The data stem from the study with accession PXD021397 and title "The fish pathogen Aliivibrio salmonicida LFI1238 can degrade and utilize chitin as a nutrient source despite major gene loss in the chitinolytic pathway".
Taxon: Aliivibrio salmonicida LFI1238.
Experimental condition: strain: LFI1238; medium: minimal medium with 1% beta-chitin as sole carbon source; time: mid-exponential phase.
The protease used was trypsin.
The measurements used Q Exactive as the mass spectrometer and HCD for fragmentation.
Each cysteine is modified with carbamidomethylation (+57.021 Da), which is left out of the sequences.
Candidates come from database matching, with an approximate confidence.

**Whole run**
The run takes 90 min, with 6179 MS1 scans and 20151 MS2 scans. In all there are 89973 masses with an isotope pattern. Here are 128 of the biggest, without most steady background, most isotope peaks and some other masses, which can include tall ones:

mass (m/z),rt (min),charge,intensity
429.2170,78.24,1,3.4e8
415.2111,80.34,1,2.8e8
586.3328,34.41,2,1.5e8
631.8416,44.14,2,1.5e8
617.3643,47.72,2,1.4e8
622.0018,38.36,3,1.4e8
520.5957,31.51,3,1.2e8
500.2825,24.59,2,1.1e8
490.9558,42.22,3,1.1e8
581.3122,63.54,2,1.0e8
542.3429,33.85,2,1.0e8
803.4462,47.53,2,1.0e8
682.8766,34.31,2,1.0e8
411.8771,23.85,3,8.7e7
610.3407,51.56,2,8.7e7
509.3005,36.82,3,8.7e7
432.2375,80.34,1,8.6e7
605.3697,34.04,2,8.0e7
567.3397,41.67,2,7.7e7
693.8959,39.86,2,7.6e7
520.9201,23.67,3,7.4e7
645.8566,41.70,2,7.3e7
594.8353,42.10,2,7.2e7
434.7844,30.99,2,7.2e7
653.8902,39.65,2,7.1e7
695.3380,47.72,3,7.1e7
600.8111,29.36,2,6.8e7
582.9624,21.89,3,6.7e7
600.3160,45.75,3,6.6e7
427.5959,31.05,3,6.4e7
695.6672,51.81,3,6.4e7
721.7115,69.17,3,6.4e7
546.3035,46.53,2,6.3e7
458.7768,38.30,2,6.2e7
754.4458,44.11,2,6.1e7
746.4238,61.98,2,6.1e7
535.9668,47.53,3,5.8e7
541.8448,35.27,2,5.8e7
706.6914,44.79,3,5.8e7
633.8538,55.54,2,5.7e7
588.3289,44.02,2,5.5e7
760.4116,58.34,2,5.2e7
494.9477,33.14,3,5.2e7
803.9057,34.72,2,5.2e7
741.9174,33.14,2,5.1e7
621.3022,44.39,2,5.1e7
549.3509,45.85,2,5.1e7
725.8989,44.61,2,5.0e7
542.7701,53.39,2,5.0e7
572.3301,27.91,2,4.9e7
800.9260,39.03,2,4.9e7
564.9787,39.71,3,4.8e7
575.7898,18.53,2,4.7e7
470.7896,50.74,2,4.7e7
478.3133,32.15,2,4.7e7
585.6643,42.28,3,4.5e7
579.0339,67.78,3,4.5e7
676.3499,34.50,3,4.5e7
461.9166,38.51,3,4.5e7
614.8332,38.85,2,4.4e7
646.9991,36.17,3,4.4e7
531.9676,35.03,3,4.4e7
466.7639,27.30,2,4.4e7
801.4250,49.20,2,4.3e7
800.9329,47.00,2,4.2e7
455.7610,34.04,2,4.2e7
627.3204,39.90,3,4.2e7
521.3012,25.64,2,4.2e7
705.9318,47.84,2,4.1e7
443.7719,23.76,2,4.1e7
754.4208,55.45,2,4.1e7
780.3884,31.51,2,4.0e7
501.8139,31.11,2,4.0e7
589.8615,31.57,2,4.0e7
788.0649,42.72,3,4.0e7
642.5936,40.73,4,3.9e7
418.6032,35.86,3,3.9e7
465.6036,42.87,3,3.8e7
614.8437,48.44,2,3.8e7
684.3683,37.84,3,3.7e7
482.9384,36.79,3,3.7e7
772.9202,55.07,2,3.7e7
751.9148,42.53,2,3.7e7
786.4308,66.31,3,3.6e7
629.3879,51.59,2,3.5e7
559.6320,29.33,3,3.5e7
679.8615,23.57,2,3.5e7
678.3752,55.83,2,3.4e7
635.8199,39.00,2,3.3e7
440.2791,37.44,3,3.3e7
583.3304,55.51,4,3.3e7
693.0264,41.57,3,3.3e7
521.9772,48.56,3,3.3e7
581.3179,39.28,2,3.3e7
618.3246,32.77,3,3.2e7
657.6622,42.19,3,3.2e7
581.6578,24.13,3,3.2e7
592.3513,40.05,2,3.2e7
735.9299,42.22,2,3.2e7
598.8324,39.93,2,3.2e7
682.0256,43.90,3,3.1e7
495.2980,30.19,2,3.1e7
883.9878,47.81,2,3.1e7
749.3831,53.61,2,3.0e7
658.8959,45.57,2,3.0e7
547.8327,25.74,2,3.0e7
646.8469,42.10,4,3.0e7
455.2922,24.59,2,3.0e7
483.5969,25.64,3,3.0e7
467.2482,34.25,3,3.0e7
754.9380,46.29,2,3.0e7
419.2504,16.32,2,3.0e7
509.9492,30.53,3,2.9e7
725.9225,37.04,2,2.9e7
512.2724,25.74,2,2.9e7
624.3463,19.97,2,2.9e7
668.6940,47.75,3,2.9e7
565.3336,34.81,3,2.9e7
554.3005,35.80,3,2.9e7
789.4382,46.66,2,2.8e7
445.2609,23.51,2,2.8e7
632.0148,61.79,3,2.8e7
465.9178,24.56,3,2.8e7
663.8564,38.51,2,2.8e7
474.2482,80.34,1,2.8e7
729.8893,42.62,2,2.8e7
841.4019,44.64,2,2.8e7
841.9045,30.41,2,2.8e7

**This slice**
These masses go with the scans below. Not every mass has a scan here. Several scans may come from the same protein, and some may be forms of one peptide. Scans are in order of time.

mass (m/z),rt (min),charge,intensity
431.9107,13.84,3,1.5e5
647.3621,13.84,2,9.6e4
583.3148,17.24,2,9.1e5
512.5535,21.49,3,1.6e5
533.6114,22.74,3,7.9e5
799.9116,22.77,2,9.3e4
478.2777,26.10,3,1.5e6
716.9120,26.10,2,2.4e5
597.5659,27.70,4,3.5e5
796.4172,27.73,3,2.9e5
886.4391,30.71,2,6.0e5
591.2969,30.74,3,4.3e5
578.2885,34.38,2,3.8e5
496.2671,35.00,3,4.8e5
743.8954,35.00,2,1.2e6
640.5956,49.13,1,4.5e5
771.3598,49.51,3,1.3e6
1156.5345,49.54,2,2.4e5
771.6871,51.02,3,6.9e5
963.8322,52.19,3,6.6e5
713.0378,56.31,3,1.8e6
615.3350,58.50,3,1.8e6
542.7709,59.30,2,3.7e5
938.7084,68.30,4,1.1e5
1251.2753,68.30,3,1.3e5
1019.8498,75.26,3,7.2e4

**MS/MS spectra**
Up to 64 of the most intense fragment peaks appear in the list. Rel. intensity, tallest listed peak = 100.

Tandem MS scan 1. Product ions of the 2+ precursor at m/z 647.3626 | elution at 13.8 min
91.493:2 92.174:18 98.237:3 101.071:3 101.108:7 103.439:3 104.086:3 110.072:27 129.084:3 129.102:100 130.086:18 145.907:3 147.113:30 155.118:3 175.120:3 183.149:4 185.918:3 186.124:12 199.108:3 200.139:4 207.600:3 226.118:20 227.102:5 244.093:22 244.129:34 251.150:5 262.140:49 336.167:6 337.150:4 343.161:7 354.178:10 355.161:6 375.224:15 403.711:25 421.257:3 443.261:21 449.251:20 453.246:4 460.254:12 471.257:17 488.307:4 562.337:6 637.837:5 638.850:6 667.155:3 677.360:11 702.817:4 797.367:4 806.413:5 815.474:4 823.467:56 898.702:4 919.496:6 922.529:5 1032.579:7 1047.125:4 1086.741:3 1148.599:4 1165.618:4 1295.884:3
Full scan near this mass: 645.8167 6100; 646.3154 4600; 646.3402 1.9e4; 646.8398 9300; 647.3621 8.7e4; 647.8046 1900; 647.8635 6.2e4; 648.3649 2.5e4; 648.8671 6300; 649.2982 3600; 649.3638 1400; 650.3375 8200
Peak identities: 101.071: Imm-Q, 101.108: a1, 110.072: Imm-H, 129.102: y1-H2O, 130.086: y1-NH3, 147.113: y1, 199.108: internal PT, 226.118: b2-H2O, 227.102: b2-NH3, 244.093: internal DQ, 244.129: b2, 251.150: internal HI, 262.140: y2, 336.167: internal PTH, 343.161: internal DQV, 354.178: b3-H2O, 355.161: b3-NH3, 375.224: y3, 403.711: b7^2+, 443.261: a4, 449.251: internal PTHI, 453.246: b4-H2O, 460.254: b8^2+, 471.257: b4, 488.307: y4, 562.337: internal PTHII, 638.850: prec-NH3^2+, 677.360: internal PTHIID, 806.413: b7, 823.467: y7, 919.496: b8, 922.529: y8, 1032.579: b9, 1148.599: y10-NH3, 1165.618: y10
Candidate peptides: {"KDQVPTHIIDK": "firm"}

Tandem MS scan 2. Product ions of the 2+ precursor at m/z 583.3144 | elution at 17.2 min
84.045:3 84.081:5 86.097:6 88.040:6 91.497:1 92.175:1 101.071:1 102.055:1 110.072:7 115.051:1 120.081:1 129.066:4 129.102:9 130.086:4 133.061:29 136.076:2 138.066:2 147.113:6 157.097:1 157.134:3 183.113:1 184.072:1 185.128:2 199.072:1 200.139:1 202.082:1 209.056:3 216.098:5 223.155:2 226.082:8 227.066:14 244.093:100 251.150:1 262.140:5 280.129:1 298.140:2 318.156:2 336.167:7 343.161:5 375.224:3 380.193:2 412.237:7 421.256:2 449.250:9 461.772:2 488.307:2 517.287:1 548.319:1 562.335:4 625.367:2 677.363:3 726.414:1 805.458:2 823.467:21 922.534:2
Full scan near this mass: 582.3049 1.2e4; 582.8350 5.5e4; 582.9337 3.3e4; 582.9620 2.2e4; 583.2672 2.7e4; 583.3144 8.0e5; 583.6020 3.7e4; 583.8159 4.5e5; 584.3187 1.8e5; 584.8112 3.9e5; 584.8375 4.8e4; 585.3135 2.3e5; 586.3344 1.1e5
Against scan 1, this peptide measures about 128.10 Da lighter. Shared peaks include that scan's y1, y2, y3, y4, y7 and y8. Shifted by that mass: that scan's b4 to 343.161 (b3 here).
Peak identities: 84.045: Imm-Q-NH3, 84.081: Imm-K-NH3, 86.097: Imm-L/I, 88.040: a1, 101.071: Imm-Q, 110.072: Imm-H, 129.102: y1-H2O, 130.086: y1-NH3, 147.113: y1, 216.098: a2, 223.155: internal HI-CO, 226.082: b2-H2O, 227.066: b2-NH3, 244.093: b2, 251.150: internal HI, 262.140: y2, 318.156: internal PTH-H2O, 336.167: internal PTH, 343.161: b3, 375.224: y3, 412.237: y7^2+, 449.250: internal PTHI, 461.772: y8^2+, 488.307: y4, 517.287: y9-NH3^2+, 562.335: internal PTHII, 625.367: y5, 677.363: internal PTHIID, 726.414: y6, 805.458: y7-H2O, 823.467: y7, 922.534: y8
Candidate peptides: {"DQVPTHIIDK": "firm"}

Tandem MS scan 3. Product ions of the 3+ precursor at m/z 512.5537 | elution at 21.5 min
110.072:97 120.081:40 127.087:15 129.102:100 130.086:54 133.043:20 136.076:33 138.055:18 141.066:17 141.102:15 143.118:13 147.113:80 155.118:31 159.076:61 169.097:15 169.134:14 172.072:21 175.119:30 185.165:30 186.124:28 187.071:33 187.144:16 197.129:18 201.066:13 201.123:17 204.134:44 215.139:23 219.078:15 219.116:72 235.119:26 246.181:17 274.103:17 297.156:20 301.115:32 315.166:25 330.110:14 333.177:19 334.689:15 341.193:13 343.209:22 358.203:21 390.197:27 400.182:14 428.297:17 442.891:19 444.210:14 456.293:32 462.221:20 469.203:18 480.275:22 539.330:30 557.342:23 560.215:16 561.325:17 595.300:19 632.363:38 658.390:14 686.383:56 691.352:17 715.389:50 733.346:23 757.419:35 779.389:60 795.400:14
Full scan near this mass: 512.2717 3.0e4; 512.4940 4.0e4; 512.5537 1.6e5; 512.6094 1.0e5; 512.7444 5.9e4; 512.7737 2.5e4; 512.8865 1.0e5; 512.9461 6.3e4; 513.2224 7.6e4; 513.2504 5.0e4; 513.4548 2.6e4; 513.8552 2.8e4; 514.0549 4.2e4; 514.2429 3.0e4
Peak identities: no ion series assigned
Candidate peptides: not identified

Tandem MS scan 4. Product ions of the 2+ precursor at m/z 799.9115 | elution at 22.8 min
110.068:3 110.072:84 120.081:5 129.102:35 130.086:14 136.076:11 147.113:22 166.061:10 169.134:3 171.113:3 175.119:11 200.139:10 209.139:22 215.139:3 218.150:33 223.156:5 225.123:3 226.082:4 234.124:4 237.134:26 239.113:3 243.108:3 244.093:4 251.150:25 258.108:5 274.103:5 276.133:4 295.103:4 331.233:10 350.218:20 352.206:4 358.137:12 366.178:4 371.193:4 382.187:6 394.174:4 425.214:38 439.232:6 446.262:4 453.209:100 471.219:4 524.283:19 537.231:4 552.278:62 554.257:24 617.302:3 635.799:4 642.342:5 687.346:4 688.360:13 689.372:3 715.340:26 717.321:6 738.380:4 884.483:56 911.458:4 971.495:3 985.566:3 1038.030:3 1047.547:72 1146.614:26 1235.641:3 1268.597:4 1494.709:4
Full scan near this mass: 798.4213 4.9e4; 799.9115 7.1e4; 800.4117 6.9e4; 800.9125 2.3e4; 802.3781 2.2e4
Peak identities: 110.072: Imm-H, 129.102: y1-H2O, 130.086: y1-NH3, 136.076: Imm-Y, 147.113: y1, 200.139: y2-H2O, 209.139: internal HV-CO, 218.150: y2, 223.156: internal IH-CO, 237.134: internal HV, 243.108: internal NQ, 244.093: internal QD, 251.150: internal IH, 331.233: y3, 350.218: internal IHV, 358.137: internal NQD, 366.178: internal DIH, 425.214: a4, 439.232: internal PVNQ, 446.262: y4, 453.209: b4, 471.219: internal NQDI, 524.283: y9^2+, 552.278: b5, 554.257: internal PVNQD, 642.342: y11^2+, 687.346: a6, 688.360: y6, 715.340: b6, 884.483: y8, 911.458: b8, 1047.547: y9, 1146.614: y10, 1268.597: b11
Candidate peptides: {"SDIHVYPVNQDIAK": "firm"}

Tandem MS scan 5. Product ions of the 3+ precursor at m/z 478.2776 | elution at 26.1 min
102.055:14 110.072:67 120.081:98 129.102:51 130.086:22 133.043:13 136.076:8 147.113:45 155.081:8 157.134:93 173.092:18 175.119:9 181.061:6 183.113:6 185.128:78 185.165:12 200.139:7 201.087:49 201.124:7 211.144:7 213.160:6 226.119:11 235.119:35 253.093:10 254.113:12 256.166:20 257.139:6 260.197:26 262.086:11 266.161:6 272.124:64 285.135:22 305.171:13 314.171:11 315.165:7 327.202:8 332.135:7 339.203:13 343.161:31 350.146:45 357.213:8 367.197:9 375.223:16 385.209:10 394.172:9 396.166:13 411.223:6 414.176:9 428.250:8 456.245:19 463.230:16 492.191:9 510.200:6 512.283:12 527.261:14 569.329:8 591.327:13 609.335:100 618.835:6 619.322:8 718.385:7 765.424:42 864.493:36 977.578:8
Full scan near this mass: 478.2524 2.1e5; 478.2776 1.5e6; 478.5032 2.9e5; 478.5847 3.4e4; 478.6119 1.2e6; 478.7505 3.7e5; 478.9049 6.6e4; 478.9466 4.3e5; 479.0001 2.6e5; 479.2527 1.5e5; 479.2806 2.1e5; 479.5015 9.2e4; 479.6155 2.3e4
Peak identities: 102.055: Imm-E, 110.072: Imm-H, 129.102: y1-H2O, 130.086: y1-NH3, 147.113: y1, 157.134: a2, 173.092: internal AE-CO, 185.128: b2, 185.165: internal IV-CO, 201.087: internal AE, 213.160: internal IV, 235.119: internal PH, 253.093: internal HD, 254.113: internal AEA-H2O, 256.166: internal AAI, 260.197: y2, 272.124: internal AEA, 305.171: y5^2+, 314.171: b3, 343.161: internal AEAA, 350.146: internal PHD, 357.213: y3-H2O, 367.197: b4-H2O, 375.223: y3, 385.209: b4, 428.250: a5, 456.245: b5, 463.230: internal PHDI, 512.283: y4, 569.329: b6, 591.327: y5-H2O, 609.335: y5, 765.424: y7, 864.493: y8, 977.578: y9
Candidate peptides: {"IAEAAIVGVPHDIK": "firm"}

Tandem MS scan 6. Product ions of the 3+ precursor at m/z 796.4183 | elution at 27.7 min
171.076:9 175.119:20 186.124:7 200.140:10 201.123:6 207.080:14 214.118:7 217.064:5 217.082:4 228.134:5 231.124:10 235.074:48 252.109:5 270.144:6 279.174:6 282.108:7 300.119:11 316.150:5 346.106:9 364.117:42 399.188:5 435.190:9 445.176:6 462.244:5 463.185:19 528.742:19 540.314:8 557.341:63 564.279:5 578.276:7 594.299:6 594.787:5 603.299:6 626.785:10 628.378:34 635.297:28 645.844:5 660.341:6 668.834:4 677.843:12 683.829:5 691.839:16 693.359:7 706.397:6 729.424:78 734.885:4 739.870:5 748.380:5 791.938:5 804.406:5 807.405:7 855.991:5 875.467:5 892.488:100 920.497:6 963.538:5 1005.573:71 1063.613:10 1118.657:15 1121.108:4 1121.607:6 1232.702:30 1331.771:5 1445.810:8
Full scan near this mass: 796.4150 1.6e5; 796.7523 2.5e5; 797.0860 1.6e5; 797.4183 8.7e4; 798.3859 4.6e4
Peak identities: 171.076: b2-CH4SO, 175.119: y1, 186.124: internal NV-CO, 200.140: internal NI-CO, 207.080: a2, 214.118: internal NV, 217.064: b2-H2O, 217.082: internal SE, 228.134: internal NI, 235.074: b2, 252.109: internal HN, 270.144: internal TAP, 279.174: y5^2+, 300.119: b3-CH4SO, 316.150: internal SEV, 346.106: b3-H2O, 364.117: b3, 399.188: b4-CH4SO, 435.190: a4, 445.176: b4-H2O, 463.185: b4, 528.742: b9^2+, 540.314: y5-NH3, 557.341: y5, 578.276: b10^2+, 626.785: b11-NH3^2+, 628.378: y6, 635.297: b11^2+, 691.839: b12^2+, 729.424: y7, 739.870: b13-NH3^2+, 748.380: b13^2+, 791.938: y14^2+, 855.991: y15^2+, 875.467: y8-NH3, 892.488: y8, 1005.573: y9, 1118.657: y10, 1232.702: y11, 1331.771: y12, 1445.810: y13
Candidate peptides: {"M[Oxidation]SEVVDKHNVNILYTAPTAIR": "firm"}

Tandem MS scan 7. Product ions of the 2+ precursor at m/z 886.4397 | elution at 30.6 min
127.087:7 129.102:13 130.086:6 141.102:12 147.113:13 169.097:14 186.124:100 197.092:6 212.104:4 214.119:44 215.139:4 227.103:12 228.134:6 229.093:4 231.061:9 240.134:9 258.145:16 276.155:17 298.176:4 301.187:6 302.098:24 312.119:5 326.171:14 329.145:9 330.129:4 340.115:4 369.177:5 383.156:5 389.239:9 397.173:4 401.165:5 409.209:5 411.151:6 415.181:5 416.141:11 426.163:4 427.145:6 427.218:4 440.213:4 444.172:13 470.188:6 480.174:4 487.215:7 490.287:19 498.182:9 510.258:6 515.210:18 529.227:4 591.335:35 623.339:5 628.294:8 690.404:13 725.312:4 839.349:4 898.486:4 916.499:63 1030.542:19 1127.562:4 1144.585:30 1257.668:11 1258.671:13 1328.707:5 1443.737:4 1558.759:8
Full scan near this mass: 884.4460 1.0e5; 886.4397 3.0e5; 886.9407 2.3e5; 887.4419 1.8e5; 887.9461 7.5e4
Peak identities: 129.102: y1-H2O, 130.086: y1-NH3, 147.113: y1, 186.124: a2, 197.092: b2-NH3, 212.104: internal NP, 214.119: b2, 215.139: internal TI, 227.103: internal PE, 228.134: internal LN, 229.093: internal NN, 231.061: internal DD, 258.145: y2-H2O, 276.155: y2, 302.098: internal DDA, 312.119: b3-NH3, 326.171: internal PEV, 329.145: b3, 330.129: internal VDD, 389.239: y3, 401.165: internal VDDA, 415.181: internal DDAL, 426.163: b4-H2O, 427.145: b4-NH3, 427.218: internal PEVT, 440.213: internal NPEV, 444.172: b4, 487.215: a5, 490.287: y4, 498.182: b5-NH3, 515.210: b5, 591.335: y5, 628.294: b6, 690.404: y6, 725.312: b7-NH3, 839.349: b8-NH3, 898.486: y8-H2O, 916.499: y8, 1030.542: y9, 1127.562: y10-NH3, 1144.585: y10, 1257.668: y11, 1258.671: y11 13C, 1328.707: y12, 1443.737: y13, 1558.759: y14
Candidate peptides: {"NVDDALNNPEVTTIEK": "firm"}

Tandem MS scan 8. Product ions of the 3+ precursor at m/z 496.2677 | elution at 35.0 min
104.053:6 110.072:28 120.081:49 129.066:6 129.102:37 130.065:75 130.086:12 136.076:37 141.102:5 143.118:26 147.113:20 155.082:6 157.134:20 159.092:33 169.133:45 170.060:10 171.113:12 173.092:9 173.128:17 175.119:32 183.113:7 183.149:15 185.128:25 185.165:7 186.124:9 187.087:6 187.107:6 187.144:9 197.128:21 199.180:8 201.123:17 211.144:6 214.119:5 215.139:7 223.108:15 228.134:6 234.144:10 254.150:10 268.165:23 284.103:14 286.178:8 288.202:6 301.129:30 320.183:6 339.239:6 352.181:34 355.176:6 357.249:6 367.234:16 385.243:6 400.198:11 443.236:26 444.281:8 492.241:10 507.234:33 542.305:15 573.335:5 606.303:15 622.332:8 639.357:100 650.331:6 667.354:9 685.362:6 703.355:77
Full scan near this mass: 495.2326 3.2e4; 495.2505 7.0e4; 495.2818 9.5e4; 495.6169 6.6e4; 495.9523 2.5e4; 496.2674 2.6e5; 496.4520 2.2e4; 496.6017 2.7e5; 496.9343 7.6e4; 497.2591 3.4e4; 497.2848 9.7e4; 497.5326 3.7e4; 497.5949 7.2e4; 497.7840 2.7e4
Peak identities: 104.053: Imm-M, 157.134: a2, 159.092: Imm-W, 175.119: y1, 185.128: b2, 268.165: b3-H2O, 286.178: b3, 320.183: y6-CH4SO^2+, 352.181: y6^2+, 357.249: a4, 367.234: b4-H2O, 385.243: b4, 400.198: internal VWN, 443.236: y4-CH4SO, 507.234: y4, 542.305: y5-CH4SO, 606.303: y5, 639.357: y6-CH4SO, 667.354: b6-H2O, 685.362: b6, 703.355: y6
Candidate peptides: {"IATVWNVPVAM[Oxidation]NR": "firm"}

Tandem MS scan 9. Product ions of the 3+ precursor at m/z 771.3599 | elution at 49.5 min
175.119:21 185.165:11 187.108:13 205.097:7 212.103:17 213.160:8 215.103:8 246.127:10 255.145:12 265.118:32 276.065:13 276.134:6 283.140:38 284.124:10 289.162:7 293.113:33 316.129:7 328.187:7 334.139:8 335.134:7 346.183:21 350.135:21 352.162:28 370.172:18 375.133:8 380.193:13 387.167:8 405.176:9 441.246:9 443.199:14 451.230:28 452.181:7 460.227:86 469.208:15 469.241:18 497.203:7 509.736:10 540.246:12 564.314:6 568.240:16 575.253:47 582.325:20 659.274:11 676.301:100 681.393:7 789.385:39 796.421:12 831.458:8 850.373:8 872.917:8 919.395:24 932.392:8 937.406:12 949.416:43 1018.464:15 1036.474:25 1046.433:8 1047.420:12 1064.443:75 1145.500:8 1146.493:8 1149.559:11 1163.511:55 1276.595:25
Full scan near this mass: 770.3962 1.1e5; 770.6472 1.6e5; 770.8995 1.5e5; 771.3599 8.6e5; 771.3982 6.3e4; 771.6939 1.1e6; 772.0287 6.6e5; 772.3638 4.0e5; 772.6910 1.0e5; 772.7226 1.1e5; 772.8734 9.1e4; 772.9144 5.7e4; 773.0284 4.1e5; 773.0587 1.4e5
Peak identities: 175.119: y1, 185.165: internal VI-CO, 187.108: internal SV, 205.097: internal GF, 212.103: internal PGG, 213.160: internal VI, 215.103: internal VD, 265.118: a2, 276.065: internal DC, 276.134: internal GFA, 283.140: internal APGG, 289.162: y2, 293.113: b2, 316.129: internal EGF-H2O, 328.187: internal IVD, 334.139: internal EGF, 346.183: y3, 350.135: b3, 370.172: internal PGGAS, 375.133: internal VDC, 405.176: internal EGFA, 443.199: y4-NH3, 460.227: y4, 469.208: a4, 469.241: internal PGGASV, 497.203: b4, 540.246: a5, 568.240: b5, 575.253: y5, 659.274: y6-NH3, 676.301: y6, 789.385: y7, 850.373: b9, 872.917: y17^2+, 919.395: b10-H2O, 932.392: y8-NH3, 937.406: b10, 949.416: y8, 1018.464: b11-H2O, 1036.474: b11, 1046.433: y9-H2O, 1047.420: y9-NH3, 1064.443: y9, 1145.500: y10-H2O, 1146.493: y10-NH3, 1149.559: b12, 1163.511: y10, 1276.595: y11
Candidate peptides: {"YEGFAPGGASVIVDCLTDNGNR": "firm"}

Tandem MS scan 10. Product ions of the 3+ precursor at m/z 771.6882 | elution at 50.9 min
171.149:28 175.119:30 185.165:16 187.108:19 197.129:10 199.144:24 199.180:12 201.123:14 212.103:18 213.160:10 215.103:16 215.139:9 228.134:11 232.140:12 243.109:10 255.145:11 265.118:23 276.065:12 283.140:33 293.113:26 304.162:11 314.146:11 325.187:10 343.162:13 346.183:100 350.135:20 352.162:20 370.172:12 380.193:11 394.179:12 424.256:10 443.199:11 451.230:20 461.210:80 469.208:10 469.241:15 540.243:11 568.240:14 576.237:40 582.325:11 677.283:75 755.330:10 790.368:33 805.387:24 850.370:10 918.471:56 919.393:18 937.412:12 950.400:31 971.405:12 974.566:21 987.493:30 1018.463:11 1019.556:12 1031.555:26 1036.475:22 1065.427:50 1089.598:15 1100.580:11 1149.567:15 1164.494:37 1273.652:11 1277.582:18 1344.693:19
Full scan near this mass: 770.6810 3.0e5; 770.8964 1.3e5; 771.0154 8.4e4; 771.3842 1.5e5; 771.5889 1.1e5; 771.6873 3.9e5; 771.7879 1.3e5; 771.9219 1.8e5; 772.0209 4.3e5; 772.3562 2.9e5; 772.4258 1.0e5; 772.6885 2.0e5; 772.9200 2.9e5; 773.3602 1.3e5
Compared with scan 9, this peptide measures about 0.98 Da heavier. Shared peaks include scan 9's b3, b5, b9, b10, b11, b12, y1 and y3. Shifted by that mass: scan 9's y4 to 461.210, y5 to 576.237, y6 to 677.283, y7 to 790.368, y8 to 950.400.
Peak identities: 175.119: y1, 185.165: internal VI-CO, 187.108: internal SV, 197.129: internal LT-H2O, 212.103: internal PGG, 213.160: internal VI, 215.103: internal VD, 215.139: internal LT, 265.118: a2, 276.065: internal DC, 283.140: internal APGG, 293.113: b2, 346.183: y3, 350.135: b3, 370.172: internal PGGAS, 443.199: y4-H2O, 461.210: y4, 469.241: internal PGGASV, 540.243: a5, 568.240: b5, 576.237: y5, 677.283: y6, 790.368: y7, 850.370: b9, 919.393: b10-H2O, 937.412: b10, 950.400: y8, 1018.463: b11-H2O, 1036.475: b11, 1065.427: y9, 1149.567: b12, 1164.494: y10, 1277.582: y11
Candidate peptides: {"YEGFAPGGASVIVDCLTDN[Deamidated]GNR": "firm"}

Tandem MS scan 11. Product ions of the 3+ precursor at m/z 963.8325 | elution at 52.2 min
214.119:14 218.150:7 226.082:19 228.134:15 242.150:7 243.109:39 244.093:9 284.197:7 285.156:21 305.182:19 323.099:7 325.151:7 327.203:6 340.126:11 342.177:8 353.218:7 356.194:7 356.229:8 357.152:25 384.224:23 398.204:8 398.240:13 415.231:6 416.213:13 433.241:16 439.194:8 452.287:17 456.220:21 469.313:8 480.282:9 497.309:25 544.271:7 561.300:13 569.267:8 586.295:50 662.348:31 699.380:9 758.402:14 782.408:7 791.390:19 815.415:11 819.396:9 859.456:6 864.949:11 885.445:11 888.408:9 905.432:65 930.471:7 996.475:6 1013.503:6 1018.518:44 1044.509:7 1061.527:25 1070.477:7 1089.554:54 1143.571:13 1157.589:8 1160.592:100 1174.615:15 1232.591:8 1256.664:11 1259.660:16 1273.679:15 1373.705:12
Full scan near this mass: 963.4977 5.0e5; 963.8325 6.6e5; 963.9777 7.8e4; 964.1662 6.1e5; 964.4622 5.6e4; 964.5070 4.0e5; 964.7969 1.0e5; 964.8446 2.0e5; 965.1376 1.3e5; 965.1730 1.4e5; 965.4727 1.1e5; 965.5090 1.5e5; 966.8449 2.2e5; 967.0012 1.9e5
Peak identities: no ion series assigned
Candidate peptides: no reliable match

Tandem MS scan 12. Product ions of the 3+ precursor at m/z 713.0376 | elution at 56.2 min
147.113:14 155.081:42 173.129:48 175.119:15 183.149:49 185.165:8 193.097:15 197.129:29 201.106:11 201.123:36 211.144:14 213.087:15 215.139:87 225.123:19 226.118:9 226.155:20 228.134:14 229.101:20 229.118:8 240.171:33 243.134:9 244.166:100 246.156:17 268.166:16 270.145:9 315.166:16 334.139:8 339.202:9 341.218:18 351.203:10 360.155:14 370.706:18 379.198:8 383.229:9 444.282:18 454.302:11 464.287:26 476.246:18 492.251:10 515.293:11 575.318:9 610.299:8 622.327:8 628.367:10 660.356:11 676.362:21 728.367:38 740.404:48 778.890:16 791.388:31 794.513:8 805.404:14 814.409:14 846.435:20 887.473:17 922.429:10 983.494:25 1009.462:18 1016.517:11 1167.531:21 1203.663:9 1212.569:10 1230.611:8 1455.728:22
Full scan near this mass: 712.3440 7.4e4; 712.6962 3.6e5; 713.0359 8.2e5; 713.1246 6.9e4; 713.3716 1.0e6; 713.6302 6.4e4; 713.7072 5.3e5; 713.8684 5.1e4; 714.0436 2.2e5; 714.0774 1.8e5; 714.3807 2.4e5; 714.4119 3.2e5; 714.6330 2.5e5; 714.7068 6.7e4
Peak identities: 147.113: y1, 215.139: a2, 225.123: b2-H2O, 226.155: y2-H2O, 243.134: b2, 244.166: y2, 268.166: internal IGP, 270.145: internal ATP, 339.202: internal GPIA, 360.155: internal PDF, 379.198: b4-H2O, 383.229: internal PIAT, 444.282: y4, 492.251: y8^2+, 610.299: internal PDFLH, 622.327: y10^2+, 660.356: y6, 728.367: y12^2+, 778.890: y13^2+, 805.404: y14-H2O^2+, 814.409: y14^2+, 846.435: y7, 983.494: y8, 1455.728: y12
Candidate peptides: {"EIGPIATPDFLHWTDSLPK": "firm"}

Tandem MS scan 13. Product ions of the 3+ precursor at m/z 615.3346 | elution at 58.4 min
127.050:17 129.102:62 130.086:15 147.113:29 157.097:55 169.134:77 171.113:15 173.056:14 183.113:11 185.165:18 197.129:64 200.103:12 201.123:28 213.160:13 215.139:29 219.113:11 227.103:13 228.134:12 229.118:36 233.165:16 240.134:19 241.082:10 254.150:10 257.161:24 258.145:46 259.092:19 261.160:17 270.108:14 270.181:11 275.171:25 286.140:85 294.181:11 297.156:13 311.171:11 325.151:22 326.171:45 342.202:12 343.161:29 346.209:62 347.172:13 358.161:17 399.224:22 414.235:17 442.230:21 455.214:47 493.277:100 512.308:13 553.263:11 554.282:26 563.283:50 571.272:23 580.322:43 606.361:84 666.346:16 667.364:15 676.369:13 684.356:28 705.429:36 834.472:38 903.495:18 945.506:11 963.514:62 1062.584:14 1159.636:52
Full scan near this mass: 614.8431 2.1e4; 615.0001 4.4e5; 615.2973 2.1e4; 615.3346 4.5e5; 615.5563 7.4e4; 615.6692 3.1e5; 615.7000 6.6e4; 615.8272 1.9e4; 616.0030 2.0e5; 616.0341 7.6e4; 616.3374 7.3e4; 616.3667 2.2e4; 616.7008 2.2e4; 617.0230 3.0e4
Peak identities: 129.102: y1-H2O, 130.086: y1-NH3, 147.113: y1, 157.097: internal GV, 169.134: internal PV-CO, 171.113: internal LG, 173.056: b2, 185.165: internal VI-CO, 197.129: internal PV, 200.103: internal AQ, 201.123: internal DL-CO, 213.160: internal VI, 219.113: internal FA, 229.118: internal DL, 233.165: internal IF-CO, 241.082: internal EE-H2O, 257.161: y2-H2O, 258.145: a3, 259.092: internal EE, 261.160: internal IF, 270.181: internal LGV, 275.171: y2, 286.140: b3, 325.151: b4-H2O, 326.171: internal PVE, 342.202: internal VEI, 343.161: b4, 346.209: y3, 347.172: internal FAQ, 358.161: internal VEE, 399.224: internal LGVE, 414.235: a5, 442.230: b5, 455.214: internal PVEE, 493.277: y4, 553.263: b6-H2O, 554.282: internal PVEEV, 571.272: b6, 580.322: y10^2+, 606.361: y5, 666.346: b7-H2O, 667.364: internal PVEEVI, 684.356: b7, 705.429: y6, 834.472: y7, 945.506: y8-H2O, 963.514: y8, 1062.584: y9, 1159.636: y10
Candidate peptides: {"GDLGVEIPVEEVIFAQK isolated at M+1": "good"}

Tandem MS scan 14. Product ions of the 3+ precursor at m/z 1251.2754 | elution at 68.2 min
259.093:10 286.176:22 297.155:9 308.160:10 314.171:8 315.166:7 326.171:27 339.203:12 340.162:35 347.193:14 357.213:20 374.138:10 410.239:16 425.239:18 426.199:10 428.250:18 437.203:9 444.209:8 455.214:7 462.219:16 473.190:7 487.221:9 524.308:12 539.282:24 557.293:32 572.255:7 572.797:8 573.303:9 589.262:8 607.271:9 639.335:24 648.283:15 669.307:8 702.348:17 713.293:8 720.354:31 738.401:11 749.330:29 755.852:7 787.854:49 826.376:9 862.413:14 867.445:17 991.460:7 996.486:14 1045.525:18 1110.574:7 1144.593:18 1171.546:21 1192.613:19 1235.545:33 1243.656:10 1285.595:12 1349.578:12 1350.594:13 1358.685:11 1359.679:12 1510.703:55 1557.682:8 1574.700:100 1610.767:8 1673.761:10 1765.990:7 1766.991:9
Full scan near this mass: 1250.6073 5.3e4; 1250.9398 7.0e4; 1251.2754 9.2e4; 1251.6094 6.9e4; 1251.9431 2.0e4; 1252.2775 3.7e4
Peak identities: 259.093: internal EE, 286.176: b3, 314.171: internal VVD, 326.171: internal PDL, 339.203: b4-H2O, 340.162: internal PQN, 347.193: y3, 357.213: b4, 374.138: internal PM[Oxidation]E, 410.239: b5-H2O, 425.239: internal PDLV, 428.250: b5, 444.209: y4-H2O, 462.219: y4, 473.190: internal DVEE, 487.221: internal PM[Oxidation]EI, 524.308: internal PDLVV, 539.282: b6-H2O, 557.293: b6, 639.335: internal PDLVVD, 648.283: y6, 702.348: b7-H2O, 713.293: internal PQNPM[Oxidation]E, 720.354: b7, 749.330: y7, 755.852: y14-CH4SO^2+, 787.854: y14^2+, 862.413: y8, 991.460: y9, 1045.525: b10, 1144.593: b11, 1171.546: y11-CH4SO, 1235.545: y11, 1243.656: b12, 1285.595: y12-CH4SO, 1349.578: y12, 1358.685: b13, 1359.679: b13 13C, 1510.703: y14-CH4SO, 1557.682: y14-NH3, 1574.700: y14, 1673.761: y15
Candidate peptides: {"TALAAEYPDLVVDVEEITFVPQNPM[Oxidation]EITGEDAEK isolated at M+2": "firm"}

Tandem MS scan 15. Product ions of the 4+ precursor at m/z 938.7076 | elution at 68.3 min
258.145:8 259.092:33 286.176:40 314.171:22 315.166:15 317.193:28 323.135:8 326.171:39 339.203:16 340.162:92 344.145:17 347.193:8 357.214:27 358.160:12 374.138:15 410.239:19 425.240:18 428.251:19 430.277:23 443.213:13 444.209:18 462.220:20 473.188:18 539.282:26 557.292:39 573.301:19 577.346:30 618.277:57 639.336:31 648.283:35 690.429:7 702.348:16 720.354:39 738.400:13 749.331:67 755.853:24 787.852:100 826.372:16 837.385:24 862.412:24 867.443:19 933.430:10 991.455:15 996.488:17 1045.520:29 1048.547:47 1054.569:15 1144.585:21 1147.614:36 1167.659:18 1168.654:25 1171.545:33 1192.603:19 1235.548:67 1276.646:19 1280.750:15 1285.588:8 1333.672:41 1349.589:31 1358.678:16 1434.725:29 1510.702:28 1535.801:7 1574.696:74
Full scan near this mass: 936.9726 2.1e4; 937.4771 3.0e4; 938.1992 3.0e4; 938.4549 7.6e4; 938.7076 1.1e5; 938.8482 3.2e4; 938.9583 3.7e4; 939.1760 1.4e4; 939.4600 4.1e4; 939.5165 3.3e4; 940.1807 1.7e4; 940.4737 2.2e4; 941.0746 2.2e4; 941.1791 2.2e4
Peak identities: 258.145: y2-H2O, 259.092: internal EE, 286.176: b3, 314.171: internal VVD, 326.171: internal PDL, 339.203: b4-H2O, 340.162: internal PQN, 344.145: internal DVE, 347.193: y3, 357.214: b4, 358.160: internal VEE, 374.138: internal PM[Oxidation]E, 410.239: b5-H2O, 425.240: internal PDLV, 428.251: b5, 443.213: internal VDVE, 444.209: y4-H2O, 462.220: y4, 473.188: internal DVEE, 539.282: b6-H2O, 557.292: b6, 618.277: y11^2+, 639.336: internal PDLVVD, 648.283: y6, 702.348: b7-H2O, 720.354: b7, 749.331: y7, 755.853: y14-CH4SO^2+, 787.852: y14^2+, 837.385: y15^2+, 862.412: y8, 991.455: y9, 1045.520: b10, 1144.585: b11, 1171.545: y11-CH4SO, 1235.548: y11, 1285.588: y12-CH4SO, 1349.589: y12, 1358.678: b13, 1510.702: y14-CH4SO, 1574.696: y14
Candidate peptides: {"TALAAEYPDLVVDVEEITFVPQNPM[Oxidation]EITGEDAEK isolated at M+2": "firm"}

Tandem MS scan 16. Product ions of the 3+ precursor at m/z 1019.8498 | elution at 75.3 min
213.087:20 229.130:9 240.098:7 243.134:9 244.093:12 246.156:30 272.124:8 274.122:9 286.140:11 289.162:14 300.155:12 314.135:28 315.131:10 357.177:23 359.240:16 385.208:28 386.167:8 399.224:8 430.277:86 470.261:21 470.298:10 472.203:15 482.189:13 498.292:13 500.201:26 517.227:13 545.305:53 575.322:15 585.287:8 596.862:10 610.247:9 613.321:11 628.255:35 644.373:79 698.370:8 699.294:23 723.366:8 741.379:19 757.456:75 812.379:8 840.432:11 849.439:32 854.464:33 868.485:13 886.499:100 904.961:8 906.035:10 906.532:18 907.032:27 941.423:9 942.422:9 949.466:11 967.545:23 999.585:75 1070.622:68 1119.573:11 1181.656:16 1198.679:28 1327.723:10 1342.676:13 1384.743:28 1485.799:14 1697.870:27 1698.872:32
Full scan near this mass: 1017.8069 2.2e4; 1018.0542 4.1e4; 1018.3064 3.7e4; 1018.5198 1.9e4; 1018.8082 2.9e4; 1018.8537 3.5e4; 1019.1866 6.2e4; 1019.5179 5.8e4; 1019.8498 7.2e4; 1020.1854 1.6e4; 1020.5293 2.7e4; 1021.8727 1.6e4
Peak identities: no ion series assigned
Candidate peptides: unidentified

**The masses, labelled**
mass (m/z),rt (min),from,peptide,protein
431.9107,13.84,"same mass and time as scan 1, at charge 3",KDQVPTHIIDK,VSAL_II0141
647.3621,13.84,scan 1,KDQVPTHIIDK,VSAL_II0141
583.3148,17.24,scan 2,DQVPTHIIDK,VSAL_II0141
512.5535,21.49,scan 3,unknown,-
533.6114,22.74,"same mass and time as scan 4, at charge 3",SDIHVYPVNQDIAK,acs
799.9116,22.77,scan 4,SDIHVYPVNQDIAK,acs
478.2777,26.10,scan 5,IAEAAIVGVPHDIK,acs
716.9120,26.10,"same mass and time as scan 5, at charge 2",IAEAAIVGVPHDIK,acs
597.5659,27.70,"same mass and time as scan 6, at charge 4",M[Oxidation]SEVVDKHNVNILYTAPTAIR,acs
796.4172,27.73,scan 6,M[Oxidation]SEVVDKHNVNILYTAPTAIR,acs
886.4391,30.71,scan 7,NVDDALNNPEVTTIEK,acs
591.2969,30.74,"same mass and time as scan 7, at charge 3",NVDDALNNPEVTTIEK,acs
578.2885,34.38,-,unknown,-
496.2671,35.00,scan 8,IATVWNVPVAM[Oxidation]NR,mgsA
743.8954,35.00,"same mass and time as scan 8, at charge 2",IATVWNVPVAM[Oxidation]NR,mgsA
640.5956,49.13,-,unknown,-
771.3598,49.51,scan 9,YEGFAPGGASVIVDCLTDNGNR,VSAL_II0141
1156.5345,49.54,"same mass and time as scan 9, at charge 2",YEGFAPGGASVIVDCLTDNGNR,VSAL_II0141
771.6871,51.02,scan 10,YEGFAPGGASVIVDCLTDN[Deamidated]GNR,VSAL_II0141
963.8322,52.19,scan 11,unknown,-
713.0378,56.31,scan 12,EIGPIATPDFLHWTDSLPK,acs
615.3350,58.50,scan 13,GDLGVEIPVEEVIFAQK isolated at M+1,pykF
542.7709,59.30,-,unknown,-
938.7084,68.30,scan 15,TALAAEYPDLVVDVEEITFVPQNPM[Oxidation]EITGEDAEK isolated at M+2,VSAL_II0141
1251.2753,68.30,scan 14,TALAAEYPDLVVDVEEITFVPQNPM[Oxidation]EITGEDAEK isolated at M+2,VSAL_II0141
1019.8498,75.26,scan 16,unknown,-

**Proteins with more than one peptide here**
- Scans 1, 2, 9, 10, 14 and 15: 4 peptides of Probable transcriptional regulatory protein VSAL_II0141 (VSAL_II0141, B6EQC3). These scans cover residues 56-66, 84-105 and 182-215 of its 240 residues.
- Scans 4, 5, 6, 7 and 12: 5 peptides of Acetyl-coenzyme A synthetase (acs, B6EN99). These scans cover residues 2-15, 201-216, 342-362, 542-555 and 586-604 of its 649 residues.